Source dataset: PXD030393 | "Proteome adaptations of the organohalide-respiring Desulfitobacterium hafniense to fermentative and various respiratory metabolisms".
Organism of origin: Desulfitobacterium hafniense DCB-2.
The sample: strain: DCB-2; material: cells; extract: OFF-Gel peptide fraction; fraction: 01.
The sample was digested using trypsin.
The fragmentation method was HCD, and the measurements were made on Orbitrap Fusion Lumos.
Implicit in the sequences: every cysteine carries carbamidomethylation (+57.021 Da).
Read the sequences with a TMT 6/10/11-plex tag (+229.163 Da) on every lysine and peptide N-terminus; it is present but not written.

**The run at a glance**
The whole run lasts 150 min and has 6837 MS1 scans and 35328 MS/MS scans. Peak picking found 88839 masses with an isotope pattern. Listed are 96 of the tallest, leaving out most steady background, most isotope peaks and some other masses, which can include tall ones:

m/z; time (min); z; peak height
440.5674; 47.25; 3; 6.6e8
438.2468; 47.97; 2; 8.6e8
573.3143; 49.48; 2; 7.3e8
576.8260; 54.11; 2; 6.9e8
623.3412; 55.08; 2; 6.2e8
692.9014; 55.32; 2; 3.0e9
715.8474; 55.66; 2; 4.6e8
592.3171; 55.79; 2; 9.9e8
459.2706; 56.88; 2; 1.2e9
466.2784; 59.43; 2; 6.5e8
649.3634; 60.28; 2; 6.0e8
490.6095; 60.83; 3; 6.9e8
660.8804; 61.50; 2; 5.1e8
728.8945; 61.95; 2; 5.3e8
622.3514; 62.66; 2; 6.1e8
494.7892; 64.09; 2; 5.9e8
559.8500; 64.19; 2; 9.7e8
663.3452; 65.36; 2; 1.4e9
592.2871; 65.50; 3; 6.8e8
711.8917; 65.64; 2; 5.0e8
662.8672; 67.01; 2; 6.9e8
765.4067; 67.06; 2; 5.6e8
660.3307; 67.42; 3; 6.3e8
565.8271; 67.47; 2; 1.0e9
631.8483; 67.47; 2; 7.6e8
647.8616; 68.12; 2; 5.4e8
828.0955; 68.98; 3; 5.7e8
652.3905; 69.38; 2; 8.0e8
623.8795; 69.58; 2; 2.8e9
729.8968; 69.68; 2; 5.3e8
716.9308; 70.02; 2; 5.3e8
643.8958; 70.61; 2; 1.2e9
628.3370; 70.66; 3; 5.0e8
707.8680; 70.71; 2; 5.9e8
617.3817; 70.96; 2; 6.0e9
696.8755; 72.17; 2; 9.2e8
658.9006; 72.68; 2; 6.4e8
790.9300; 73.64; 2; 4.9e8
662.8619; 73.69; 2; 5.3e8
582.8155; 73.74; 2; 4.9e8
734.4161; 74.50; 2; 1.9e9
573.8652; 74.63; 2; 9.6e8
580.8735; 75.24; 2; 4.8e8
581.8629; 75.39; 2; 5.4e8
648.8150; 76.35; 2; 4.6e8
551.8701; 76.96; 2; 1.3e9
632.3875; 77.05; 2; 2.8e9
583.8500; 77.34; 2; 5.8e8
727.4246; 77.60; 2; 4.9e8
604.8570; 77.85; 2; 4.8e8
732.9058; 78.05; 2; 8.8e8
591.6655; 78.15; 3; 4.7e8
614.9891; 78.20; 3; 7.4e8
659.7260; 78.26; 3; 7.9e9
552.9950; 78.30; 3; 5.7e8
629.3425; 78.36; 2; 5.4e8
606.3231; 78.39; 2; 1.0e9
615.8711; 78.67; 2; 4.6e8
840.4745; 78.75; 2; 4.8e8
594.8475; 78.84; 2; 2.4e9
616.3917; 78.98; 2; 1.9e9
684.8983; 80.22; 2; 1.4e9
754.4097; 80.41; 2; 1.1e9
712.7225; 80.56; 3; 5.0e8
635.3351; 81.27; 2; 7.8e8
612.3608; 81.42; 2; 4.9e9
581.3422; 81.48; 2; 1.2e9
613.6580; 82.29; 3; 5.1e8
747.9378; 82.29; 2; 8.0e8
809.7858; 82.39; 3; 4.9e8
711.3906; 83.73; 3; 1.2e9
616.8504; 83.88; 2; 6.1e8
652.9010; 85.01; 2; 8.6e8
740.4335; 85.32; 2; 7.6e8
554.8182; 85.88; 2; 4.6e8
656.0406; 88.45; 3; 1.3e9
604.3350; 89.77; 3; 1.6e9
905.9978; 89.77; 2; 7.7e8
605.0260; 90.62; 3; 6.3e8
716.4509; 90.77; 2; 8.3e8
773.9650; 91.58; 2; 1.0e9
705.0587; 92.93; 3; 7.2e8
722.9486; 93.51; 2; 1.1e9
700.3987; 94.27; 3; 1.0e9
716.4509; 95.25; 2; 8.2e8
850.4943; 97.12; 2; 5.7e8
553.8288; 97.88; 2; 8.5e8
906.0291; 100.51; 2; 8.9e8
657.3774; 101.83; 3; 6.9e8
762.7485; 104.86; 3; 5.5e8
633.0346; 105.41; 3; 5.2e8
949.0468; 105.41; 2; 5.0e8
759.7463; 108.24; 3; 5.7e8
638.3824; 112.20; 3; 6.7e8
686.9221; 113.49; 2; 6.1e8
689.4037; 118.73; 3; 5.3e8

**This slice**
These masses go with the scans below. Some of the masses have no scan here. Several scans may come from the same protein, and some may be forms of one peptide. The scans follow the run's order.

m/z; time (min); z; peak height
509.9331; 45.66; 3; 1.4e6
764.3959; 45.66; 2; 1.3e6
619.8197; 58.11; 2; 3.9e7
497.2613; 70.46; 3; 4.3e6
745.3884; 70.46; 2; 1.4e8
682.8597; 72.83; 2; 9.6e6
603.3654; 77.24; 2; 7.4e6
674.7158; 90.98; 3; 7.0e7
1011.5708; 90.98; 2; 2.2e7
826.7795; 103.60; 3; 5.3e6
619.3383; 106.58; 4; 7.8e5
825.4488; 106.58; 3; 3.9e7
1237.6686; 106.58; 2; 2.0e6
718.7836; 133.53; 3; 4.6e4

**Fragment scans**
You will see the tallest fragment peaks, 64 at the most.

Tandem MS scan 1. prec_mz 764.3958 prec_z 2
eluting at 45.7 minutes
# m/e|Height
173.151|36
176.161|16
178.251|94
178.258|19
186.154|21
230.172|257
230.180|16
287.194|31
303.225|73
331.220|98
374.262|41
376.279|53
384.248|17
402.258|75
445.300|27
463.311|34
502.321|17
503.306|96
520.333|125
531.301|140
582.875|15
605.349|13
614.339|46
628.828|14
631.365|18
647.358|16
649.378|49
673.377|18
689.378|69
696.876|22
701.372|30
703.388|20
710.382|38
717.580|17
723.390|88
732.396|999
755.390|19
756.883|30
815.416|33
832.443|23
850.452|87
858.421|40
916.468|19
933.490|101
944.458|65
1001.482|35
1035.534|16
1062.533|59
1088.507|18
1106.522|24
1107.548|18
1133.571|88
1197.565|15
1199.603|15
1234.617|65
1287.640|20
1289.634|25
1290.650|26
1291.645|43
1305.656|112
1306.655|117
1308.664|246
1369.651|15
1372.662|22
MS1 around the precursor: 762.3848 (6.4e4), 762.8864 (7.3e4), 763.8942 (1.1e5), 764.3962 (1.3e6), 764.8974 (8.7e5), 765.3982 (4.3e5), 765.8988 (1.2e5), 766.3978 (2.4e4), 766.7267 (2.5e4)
Call: TAEM(ox)SNEGSK
Conf.: 99%
From: nitrite reductase (cytochrome; ammonia-forming) (Dhaf_4234, B8FUH1)
Marked peaks: {"prec-CH4SO^2": 732.396, "whole tag": 230.172, "b3": 531.301, "y3": 520.333, "y7-CH4SO": 933.490, "b1": 331.220, "a3": 503.306, "y9-CH4SO": 1133.571, "y6": 850.452, "b2": 402.258, "a1": 303.225, "b7-CH4SO": 944.458, "y8-CH4SO": 1062.533, "y1": 376.279, "y4": 649.378, "b4-CH4SO": 614.339, "a2": 374.262, "b8-CH4SO": 1001.482, "y2": 463.311, "b6-CH4SO": 815.416, "b5-CH4SO": 701.372, "y2-H2O": 445.300, "y6-H2O": 832.443, "prec-H2O^2": 755.390, "y4-H2O": 631.365, "b9-CH4SO": 1088.507, "b2-H2O": 384.248, "y3-H2O": 502.321, "y9": 1197.565}

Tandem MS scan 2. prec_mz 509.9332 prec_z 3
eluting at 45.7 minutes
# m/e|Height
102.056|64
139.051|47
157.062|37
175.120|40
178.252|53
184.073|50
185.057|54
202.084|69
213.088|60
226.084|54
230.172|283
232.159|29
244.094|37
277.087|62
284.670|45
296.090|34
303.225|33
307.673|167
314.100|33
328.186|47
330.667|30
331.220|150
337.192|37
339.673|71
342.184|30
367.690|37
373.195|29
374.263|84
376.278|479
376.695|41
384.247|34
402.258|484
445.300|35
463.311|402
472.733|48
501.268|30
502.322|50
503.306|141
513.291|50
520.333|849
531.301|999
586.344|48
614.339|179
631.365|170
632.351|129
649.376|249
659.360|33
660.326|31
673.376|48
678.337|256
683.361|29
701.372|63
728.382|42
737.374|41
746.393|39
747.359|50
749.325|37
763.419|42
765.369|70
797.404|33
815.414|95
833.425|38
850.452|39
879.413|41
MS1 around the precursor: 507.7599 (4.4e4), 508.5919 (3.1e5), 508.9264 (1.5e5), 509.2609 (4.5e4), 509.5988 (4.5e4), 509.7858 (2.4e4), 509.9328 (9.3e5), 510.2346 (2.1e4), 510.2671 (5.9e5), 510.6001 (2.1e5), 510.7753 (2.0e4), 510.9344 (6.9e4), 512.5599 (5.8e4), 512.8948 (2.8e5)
The same neutral mass as scan 1, at another charge and at about the same time. The peaks in common include scan 1's b1, b2, b3, y1, y2, y3, y4 and y6.
Call: TAEM(ox)SNEGSK
Conf.: 99%
From: nitrite reductase (cytochrome; ammonia-forming) (Dhaf_4234, B8FUH1)
Marked peaks: {"b3": 531.301, "y3": 520.333, "b2": 402.258, "y1": 376.278, "y2": 463.311, "whole tag": 230.172, "b4": 678.337, "y4": 649.376, "b4-CH4SO": 614.339, "y4-H2O": 631.365, "b1": 331.220, "a3": 503.306, "y4-NH3": 632.351, "b6-CH4SO": 815.414, "a2": 374.263, "b5": 765.369, "SN internal": 202.084, "imm(E)": 102.056, "b5-CH4SO": 701.372, "EM(ox) internal": 277.087, "NE-H2O internal": 226.084, "b3-H2O": 513.291, "y3-H2O": 502.322, "SN-H2O internal": 184.073, "b5-H2O": 747.359, "y5": 763.419, "b6": 879.413, "a5": 737.374, "y6": 850.452, "y5-NH3": 746.393, "y6-NH3": 833.425, "NE internal": 244.094, "y2-H2O": 445.300, "b2-H2O": 384.247, "a1": 303.225, "b4-H2O": 660.326, "y2^2": 232.159}

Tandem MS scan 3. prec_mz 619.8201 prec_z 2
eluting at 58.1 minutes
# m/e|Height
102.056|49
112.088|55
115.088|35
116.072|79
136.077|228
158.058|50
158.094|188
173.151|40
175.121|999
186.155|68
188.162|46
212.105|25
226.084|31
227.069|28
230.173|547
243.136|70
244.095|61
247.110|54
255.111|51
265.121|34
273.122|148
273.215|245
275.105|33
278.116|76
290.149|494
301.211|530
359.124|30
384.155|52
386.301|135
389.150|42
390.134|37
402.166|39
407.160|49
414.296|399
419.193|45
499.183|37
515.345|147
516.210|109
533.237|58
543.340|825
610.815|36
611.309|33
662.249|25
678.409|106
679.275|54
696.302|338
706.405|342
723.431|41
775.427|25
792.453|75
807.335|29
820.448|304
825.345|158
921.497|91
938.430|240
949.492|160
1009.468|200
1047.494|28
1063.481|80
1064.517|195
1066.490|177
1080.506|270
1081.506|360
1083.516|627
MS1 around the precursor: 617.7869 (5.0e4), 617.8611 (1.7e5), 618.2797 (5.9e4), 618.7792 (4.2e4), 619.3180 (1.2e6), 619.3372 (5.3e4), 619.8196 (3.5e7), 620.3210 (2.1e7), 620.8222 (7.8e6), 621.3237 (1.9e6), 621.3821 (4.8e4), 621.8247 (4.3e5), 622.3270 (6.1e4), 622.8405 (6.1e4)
Call: AIEYNEDR
Conf.: 99%
From: nitrite reductase (cytochrome; ammonia-forming) (Dhaf_4234, B8FUH1)
Marked peaks: {"y1": 175.121, "b3": 543.340, "whole tag": 230.173, "b1": 301.211, "y2": 290.149, "b2": 414.296, "b4": 706.405, "y5": 696.302, "b5": 820.448, "a1": 273.215, "y7": 938.430, "imm(Y)": 136.077, "b7": 1064.517, "y1-NH3": 158.094, "b6": 949.492, "y6": 825.345, "y2-NH3": 273.122, "a3": 515.345, "a2": 386.301, "y4-NH3": 516.210, "a4": 678.409, "a6": 921.497, "YN internal": 278.116, "a5": 792.453, "IE internal": 243.136, "NE internal": 244.095, "y4": 533.237, "imm(R-NH3)": 112.088, "y5-NH3": 679.275, "EYN internal": 407.160, "imm(E)": 102.056, "y3": 419.193, "EYN-H2O internal": 389.150, "y3-NH3": 402.166, "prec-H2O^2": 610.815, "prec-NH3^2": 611.309, "NE-H2O internal": 226.084, "NED internal": 359.124, "y6-H2O": 807.335, "b7-NH3": 1047.494}

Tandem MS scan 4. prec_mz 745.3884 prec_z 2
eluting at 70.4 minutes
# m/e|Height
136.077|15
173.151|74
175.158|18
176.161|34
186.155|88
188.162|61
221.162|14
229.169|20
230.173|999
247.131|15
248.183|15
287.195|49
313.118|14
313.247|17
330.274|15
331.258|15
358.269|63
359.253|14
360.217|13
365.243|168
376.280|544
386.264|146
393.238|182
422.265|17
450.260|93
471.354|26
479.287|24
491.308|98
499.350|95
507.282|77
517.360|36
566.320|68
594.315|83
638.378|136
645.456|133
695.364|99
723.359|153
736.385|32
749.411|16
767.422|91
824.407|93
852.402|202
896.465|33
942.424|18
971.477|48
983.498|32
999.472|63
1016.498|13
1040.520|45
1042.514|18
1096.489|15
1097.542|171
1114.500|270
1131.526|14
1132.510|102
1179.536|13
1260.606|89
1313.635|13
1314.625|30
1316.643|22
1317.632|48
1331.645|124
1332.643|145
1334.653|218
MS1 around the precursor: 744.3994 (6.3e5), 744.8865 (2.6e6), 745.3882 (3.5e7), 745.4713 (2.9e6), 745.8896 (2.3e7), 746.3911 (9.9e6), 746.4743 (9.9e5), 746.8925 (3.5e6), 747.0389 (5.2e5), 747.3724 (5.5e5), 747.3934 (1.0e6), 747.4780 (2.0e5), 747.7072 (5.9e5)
Call: YGGSEEFDK
Conf.: 99%
From: nitrite reductase (cytochrome; ammonia-forming) (Dhaf_4234, B8FUH1)
Marked peaks: {"whole tag": 230.173, "y1": 376.280, "b8": 1114.500, "b6": 852.402, "b1": 393.238, "y8": 1097.542, "a1": 365.243, "b5": 723.359, "y3": 638.378, "a5": 695.364, "y2": 491.308, "b2": 450.260, "a6": 824.407, "y4": 767.422, "b4": 594.315, "b3": 507.282, "a4": 566.320, "y1-H2O": 358.269, "b7": 999.472, "a7": 971.477, "y7": 1040.520, "y5": 896.465, "y6": 983.498, "prec-H2O^2": 736.385, "a3": 479.287, "a2": 422.265, "y4-H2O": 749.411, "b8-H2O": 1096.489, "imm(Y)": 136.077, "y1-NH3": 359.253}

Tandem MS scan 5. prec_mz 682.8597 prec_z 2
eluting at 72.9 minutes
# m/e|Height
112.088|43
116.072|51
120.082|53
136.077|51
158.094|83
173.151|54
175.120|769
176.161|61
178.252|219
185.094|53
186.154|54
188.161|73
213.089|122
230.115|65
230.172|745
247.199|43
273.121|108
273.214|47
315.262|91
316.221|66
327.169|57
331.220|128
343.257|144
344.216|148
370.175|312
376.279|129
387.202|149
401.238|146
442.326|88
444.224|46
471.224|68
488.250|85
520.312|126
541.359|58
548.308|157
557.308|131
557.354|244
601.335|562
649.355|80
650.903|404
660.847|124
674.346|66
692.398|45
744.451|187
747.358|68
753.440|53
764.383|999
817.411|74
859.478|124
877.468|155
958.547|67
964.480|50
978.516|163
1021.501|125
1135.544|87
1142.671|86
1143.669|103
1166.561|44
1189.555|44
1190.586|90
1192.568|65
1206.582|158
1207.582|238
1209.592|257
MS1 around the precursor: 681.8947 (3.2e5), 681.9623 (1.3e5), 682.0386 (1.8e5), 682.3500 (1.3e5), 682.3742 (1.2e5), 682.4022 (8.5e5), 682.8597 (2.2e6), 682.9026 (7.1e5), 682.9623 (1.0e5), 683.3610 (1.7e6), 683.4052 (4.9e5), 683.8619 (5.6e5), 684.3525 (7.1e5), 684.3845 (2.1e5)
Call: NGFTDITPDR
Conf.: 99%
From: L-lactate permease (Dhaf_3390, B8G2Q8)
Marked peaks: {"b5": 764.383, "y1": 175.120, "whole tag": 230.172, "y5": 601.335, "y3-NH3": 370.175, "b7": 978.516, "b3": 548.308, "b6": 877.468, "y3": 387.202, "b1": 344.216, "b2": 401.238, "a3": 520.312, "y9": 1021.501, "PD internal": 213.089, "y2-NH3": 273.121, "y4": 488.250, "y1-NH3": 158.094, "b4": 649.355, "y7": 817.411, "b5-NH3": 747.358, "y4-NH3": 471.224, "a1": 316.221, "prec-NH3^2": 674.346, "imm(F)": 120.082, "PD-CO internal": 185.094, "y8": 964.480, "imm(R-NH3)": 112.088}

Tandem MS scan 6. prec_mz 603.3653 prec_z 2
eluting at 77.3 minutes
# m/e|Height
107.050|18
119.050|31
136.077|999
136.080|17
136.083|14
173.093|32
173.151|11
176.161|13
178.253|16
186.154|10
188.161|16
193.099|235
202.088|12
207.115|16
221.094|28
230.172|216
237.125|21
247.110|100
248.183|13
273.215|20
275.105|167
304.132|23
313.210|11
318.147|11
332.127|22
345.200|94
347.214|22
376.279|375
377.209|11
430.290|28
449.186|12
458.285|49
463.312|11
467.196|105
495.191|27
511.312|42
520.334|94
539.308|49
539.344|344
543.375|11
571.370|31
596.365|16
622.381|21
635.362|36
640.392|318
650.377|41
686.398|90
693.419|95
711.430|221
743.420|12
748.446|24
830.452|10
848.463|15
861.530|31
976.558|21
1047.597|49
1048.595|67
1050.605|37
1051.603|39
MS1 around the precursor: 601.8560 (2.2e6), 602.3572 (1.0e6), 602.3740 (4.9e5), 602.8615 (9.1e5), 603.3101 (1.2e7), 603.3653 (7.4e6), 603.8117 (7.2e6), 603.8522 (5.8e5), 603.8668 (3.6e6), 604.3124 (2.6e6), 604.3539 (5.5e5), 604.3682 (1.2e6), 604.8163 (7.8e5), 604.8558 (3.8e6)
Call: DLLDGSK
Conf.: 99%
From: tRNA modification GTPase MnmE (mnmE, Q24M98)
Marked peaks: {"y1": 376.279, "whole tag": 230.172, "y3": 520.334, "b1": 345.200, "b4": 686.398, "b2": 458.285, "y4": 635.362, "y6": 861.530, "b3": 571.370, "a2": 430.290, "y5": 748.446, "b5": 743.420, "y2": 463.312, "a3": 543.375, "b6": 830.452}

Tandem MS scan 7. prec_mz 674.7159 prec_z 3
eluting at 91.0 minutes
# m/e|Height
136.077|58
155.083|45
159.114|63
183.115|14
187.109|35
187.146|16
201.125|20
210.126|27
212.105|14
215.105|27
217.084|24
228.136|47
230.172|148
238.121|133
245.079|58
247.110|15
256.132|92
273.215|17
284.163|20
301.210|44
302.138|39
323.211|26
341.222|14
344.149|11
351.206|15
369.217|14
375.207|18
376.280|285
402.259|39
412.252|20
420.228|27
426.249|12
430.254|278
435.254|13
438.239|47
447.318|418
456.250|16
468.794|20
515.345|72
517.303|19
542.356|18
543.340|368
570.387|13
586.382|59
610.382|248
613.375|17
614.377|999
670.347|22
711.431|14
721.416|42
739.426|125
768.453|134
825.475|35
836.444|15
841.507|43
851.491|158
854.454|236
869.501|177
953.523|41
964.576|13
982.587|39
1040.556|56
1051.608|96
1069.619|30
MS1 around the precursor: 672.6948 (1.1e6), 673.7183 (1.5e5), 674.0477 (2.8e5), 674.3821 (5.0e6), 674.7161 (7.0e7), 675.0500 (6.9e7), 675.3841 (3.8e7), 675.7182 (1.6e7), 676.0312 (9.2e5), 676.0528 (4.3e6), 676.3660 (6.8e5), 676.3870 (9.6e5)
Call: AEIAPGTLSVDEYAK
Conf.: 99%
From: nitrite reductase (cytochrome; ammonia-forming) (Dhaf_4234, B8FUH1)
Marked peaks: {"b4": 614.377, "y2": 447.318, "b3": 543.340, "y1": 376.280, "b2": 430.254, "y3": 610.382, "y5": 854.454, "b7": 869.501, "b7-H2O": 851.491, "whole tag": 230.172, "b6": 768.453, "PGT-H2O internal": 238.121, "y4": 739.426, "b9-H2O": 1051.608, "PGT internal": 256.132, "a3": 515.345, "SV-CO internal": 159.114, "a4": 586.382, "imm(Y)": 136.077, "DE internal": 245.079, "y7": 1040.556, "PG internal": 155.083, "b1": 301.210, "a7": 841.507, "y4-H2O": 721.416, "y6": 953.523, "SVD internal": 302.138, "a2": 402.259, "b8": 982.587, "SV internal": 187.109, "b9": 1069.619, "VD internal": 215.105, "DE-CO internal": 217.084, "LS internal": 201.125, "a1": 273.215, "PGTLS internal": 456.250, "y5-H2O": 836.444, "LS-H2O internal": 183.115, "PGTL internal": 369.217, "b5": 711.431, "b8-H2O": 964.576, "VDE internal": 344.149}

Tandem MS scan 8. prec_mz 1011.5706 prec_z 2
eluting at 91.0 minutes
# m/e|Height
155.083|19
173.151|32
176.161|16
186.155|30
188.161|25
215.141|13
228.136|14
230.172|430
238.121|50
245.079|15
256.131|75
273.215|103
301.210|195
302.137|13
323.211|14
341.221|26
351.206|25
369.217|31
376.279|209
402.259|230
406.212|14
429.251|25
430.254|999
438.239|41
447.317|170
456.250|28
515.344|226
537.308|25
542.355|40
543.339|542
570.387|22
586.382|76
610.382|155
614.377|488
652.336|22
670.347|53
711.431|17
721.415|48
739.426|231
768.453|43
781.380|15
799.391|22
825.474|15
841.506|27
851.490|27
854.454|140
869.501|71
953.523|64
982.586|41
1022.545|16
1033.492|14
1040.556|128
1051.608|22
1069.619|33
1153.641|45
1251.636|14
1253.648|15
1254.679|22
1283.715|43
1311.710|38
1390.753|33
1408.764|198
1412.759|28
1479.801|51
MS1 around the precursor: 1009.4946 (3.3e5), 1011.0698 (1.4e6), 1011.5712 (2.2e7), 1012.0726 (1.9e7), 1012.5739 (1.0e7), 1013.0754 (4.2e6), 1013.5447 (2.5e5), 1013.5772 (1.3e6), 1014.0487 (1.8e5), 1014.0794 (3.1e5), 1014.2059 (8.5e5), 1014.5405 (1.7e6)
Same neutral mass as scan 7, at another charge and at about the same time. Recurring here: scan 7's b9, y1, y2, y3, y4, y5, y6 and y7.
Call: AEIAPGTLSVDEYAK
Conf.: 99%
From: nitrite reductase (cytochrome; ammonia-forming) (Dhaf_4234, B8FUH1)
Marked peaks: {"b2": 430.254, "b3": 543.339, "b4": 614.377, "whole tag": 230.172, "y4": 739.426, "a2": 402.259, "a3": 515.344, "y1": 376.279, "y11": 1408.764, "b1": 301.210, "y2": 447.317, "y3": 610.382, "y5": 854.454, "y7": 1040.556, "a1": 273.215, "a4": 586.382, "PGT internal": 256.131, "b7": 869.501, "y6": 953.523, "y12": 1479.801, "PGT-H2O internal": 238.121, "y4-H2O": 721.415, "y8": 1153.641, "b11": 1283.715, "b6": 768.453, "b8": 982.586, "y10": 1311.710, "b9": 1069.619, "y11-H2O": 1390.753, "PGTL internal": 369.217, "PGTLS internal": 456.250, "b12": 1412.759, "a7": 841.506, "b7-H2O": 851.490, "b9-H2O": 1051.608, "y9": 1254.679, "PG internal": 155.083, "b5": 711.431, "y7-H2O": 1022.545, "DE internal": 245.079, "TL internal": 215.141, "SVD internal": 302.137}

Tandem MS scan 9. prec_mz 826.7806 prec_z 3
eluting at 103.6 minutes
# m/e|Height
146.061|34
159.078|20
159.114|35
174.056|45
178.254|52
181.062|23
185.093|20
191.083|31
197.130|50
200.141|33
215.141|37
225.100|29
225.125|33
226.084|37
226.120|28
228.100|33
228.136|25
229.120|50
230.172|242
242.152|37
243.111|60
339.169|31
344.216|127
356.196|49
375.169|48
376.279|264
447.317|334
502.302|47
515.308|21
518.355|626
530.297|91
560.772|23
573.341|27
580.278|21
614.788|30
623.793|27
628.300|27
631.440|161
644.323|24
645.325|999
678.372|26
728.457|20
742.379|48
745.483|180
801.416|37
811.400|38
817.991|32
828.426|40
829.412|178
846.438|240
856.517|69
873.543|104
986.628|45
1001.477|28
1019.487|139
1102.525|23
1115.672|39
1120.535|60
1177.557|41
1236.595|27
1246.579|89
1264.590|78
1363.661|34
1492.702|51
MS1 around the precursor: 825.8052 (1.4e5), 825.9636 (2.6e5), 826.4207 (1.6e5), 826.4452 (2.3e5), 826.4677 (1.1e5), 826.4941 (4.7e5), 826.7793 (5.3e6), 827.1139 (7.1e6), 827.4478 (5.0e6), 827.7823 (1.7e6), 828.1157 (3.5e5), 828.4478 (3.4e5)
Call: NWDPSW(kyn)TGSVEIQNIAAK
Conf.: 90%
From: L-lactate permease (Dhaf_3390, B8G2Q8)
Marked peaks: {"b3": 645.325, "y3": 518.355, "y2": 447.317, "y1": 376.279, "whole tag": 230.172, "y5": 745.483, "b5": 829.412, "y4": 631.440, "b6": 1019.487, "b1": 344.216, "y6": 873.543, "b2": 530.297, "b9-H2O": 1246.579, "b9": 1264.590, "y6-NH3": 856.517, "QN internal": 243.111, "b7": 1120.535, "b11": 1492.702, "VE internal": 229.120, "IQN internal": 356.196, "PSW(kyn) internal": 375.169, "b4": 742.379, "a2": 502.302, "y7": 986.628, "b8": 1177.557, "y8": 1115.672, "b5-H2O": 811.400, "a5": 801.416, "IQ internal": 242.152, "b10": 1363.661, "NI-CO internal": 200.141, "b6-H2O": 1001.477, "b3-NH3": 628.300, "a9": 1236.595, "NI internal": 228.136, "b7-H2O": 1102.525, "TG internal": 159.078, "PS internal": 185.093, "y5-NH3": 728.457}

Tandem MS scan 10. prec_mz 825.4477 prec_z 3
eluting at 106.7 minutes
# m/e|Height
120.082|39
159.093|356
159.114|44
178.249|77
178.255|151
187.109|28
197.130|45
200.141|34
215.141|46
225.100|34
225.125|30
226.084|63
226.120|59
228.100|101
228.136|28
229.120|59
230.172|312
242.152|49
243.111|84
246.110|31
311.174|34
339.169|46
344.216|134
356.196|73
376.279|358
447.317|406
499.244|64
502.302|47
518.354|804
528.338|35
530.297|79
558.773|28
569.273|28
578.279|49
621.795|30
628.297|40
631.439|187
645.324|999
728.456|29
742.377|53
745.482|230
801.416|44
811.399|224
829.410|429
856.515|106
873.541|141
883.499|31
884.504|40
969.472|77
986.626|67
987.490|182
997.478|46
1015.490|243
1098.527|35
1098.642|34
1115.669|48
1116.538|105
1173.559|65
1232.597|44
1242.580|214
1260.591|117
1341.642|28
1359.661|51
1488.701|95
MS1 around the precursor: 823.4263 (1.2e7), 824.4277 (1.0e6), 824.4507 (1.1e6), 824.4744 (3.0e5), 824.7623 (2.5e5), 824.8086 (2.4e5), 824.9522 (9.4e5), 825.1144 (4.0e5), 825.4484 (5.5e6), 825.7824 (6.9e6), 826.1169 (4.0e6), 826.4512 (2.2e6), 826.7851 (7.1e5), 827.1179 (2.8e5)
Compared with scan 9, the neutral mass is about 4.00 Da lighter. The peaks in common include scan 9's y1, y2, y3, y4, y5, y6, y7 and y8. Shifted by that mass: that scan's b6 to 1015.490, b7 to 1116.538, b8 to 1173.559, b9 to 1260.591, b10 to 1359.661.
Call: NWDPSWTGSVEIQNIAAK
Conf.: 99%
From: L-lactate permease (Dhaf_3390, B8G2Q8)
Marked peaks: {"b3": 645.324, "y3": 518.354, "b5": 829.410, "y2": 447.317, "y1": 376.279, "imm(W)": 159.093, "whole tag": 230.172, "b6": 1015.490, "y5": 745.482, "b5-H2O": 811.399, "b9-H2O": 1242.580, "y4": 631.439, "a6": 987.490, "y6": 873.541, "b1": 344.216, "b9": 1260.591, "y6-NH3": 856.515, "b7": 1116.538, "TGS-H2O internal": 228.100, "b11": 1488.701, "QN internal": 243.111, "b2": 530.297, "IQN internal": 356.196, "y7": 986.626, "b8": 1173.559, "VE internal": 229.120, "b4": 742.377, "b10": 1359.661, "IQ internal": 242.152, "y8": 1115.669, "a2": 502.302, "b6-H2O": 997.478, "a9": 1232.597, "SV-CO internal": 159.114, "a5": 801.416, "b3-NH3": 628.297, "b7-H2O": 1098.527, "y8-NH3": 1098.642, "NI-CO internal": 200.141, "TGS internal": 246.110, "y5-NH3": 728.456, "SV internal": 187.109, "NI internal": 228.136, "b10-H2O": 1341.642}

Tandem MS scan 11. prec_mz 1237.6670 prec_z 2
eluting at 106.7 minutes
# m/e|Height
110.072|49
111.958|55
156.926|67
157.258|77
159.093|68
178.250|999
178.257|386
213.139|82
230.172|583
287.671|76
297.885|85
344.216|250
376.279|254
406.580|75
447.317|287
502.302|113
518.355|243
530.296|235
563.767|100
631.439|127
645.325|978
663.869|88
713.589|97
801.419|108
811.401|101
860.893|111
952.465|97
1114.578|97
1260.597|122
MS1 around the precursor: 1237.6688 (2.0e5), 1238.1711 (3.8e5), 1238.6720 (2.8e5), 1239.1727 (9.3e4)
Same neutral mass as scan 10, in a different charge state and at about the same time. Shared peaks include scan 10's b1, b2, b3, b9, y1, y2, y3 and y4.
Call: NWDPSWTGSVEIQNIAAK
Conf.: 90%
From: L-lactate permease (Dhaf_3390, B8G2Q8)
Marked peaks: {"b3": 645.325, "whole tag": 230.172, "y2": 447.317, "y1": 376.279, "b1": 344.216, "y3": 518.355, "b2": 530.296, "y4": 631.439, "b9": 1260.597, "a2": 502.302, "b5-H2O": 811.401, "imm(W)": 159.093}

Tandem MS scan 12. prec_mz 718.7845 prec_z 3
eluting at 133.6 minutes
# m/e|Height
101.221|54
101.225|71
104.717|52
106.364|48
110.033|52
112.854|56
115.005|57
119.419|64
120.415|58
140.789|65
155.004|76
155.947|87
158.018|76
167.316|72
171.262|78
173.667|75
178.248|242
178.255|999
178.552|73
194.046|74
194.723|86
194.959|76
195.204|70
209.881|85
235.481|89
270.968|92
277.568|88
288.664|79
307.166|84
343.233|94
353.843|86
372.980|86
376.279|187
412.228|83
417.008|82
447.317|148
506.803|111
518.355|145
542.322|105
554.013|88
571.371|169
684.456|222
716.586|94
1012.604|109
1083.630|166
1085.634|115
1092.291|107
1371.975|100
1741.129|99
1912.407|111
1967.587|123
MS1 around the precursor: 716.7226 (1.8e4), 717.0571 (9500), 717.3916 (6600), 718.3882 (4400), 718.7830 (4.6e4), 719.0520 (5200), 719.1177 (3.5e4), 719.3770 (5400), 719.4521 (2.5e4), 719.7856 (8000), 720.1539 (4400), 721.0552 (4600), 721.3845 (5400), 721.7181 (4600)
Call: LDLIQAEAIVDLIAAK
Conf.: 90%
From: tRNA modification GTPase MnmE (mnmE, Q24M98)
Marked peaks: {"b4": 684.456, "y1": 376.279, "b3": 571.371, "b8": 1083.630, "y2": 447.317, "y3": 518.355, "b7": 1012.604}

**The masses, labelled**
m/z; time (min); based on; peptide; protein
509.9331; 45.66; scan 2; TAEM(ox)SNEGSK; nitrite reductase (cytochrome; ammonia-forming) (B8FUH1)
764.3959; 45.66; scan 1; TAEM(ox)SNEGSK; nitrite reductase (cytochrome; ammonia-forming) (B8FUH1)
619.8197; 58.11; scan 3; AIEYNEDR; nitrite reductase (cytochrome; ammonia-forming) (B8FUH1)
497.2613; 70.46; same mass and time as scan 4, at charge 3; YGGSEEFDK; nitrite reductase (cytochrome; ammonia-forming) (B8FUH1)
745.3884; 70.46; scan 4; YGGSEEFDK; nitrite reductase (cytochrome; ammonia-forming) (B8FUH1)
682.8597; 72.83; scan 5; NGFTDITPDR; L-lactate permease (B8G2Q8)
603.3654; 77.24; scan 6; DLLDGSK; mnmE
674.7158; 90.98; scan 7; AEIAPGTLSVDEYAK; nitrite reductase (cytochrome; ammonia-forming) (B8FUH1)
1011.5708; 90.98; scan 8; AEIAPGTLSVDEYAK; nitrite reductase (cytochrome; ammonia-forming) (B8FUH1)
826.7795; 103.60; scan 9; NWDPSW(kyn)TGSVEIQNIAAK; L-lactate permease (B8G2Q8)
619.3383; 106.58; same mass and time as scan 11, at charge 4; NWDPSWTGSVEIQNIAAK; L-lactate permease (B8G2Q8)
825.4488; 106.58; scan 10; NWDPSWTGSVEIQNIAAK; L-lactate permease (B8G2Q8)
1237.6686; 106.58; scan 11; NWDPSWTGSVEIQNIAAK; L-lactate permease (B8G2Q8)
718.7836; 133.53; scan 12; LDLIQAEAIVDLIAAK; mnmE

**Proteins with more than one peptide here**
- Scans 1, 2, 3, 4, 7 and 8: 4 peptides of nitrite reductase (cytochrome; ammonia-forming) (Dhaf_4234, B8FUH1). These scans cover residues 22-36, 48-66 and 83-90 of its 434 residues.
- Scans 5, 9, 10 and 11: 2 peptides of L-lactate permease (Dhaf_3390, B8G2Q8). These scans cover residues 93-102 and 299-316 of its 601 residues.
- Scans 6 and 12: 2 peptides of tRNA modification GTPase MnmE (mnmE, Q24M98). These scans cover residues 124-139 and 205-211 of its 459 residues.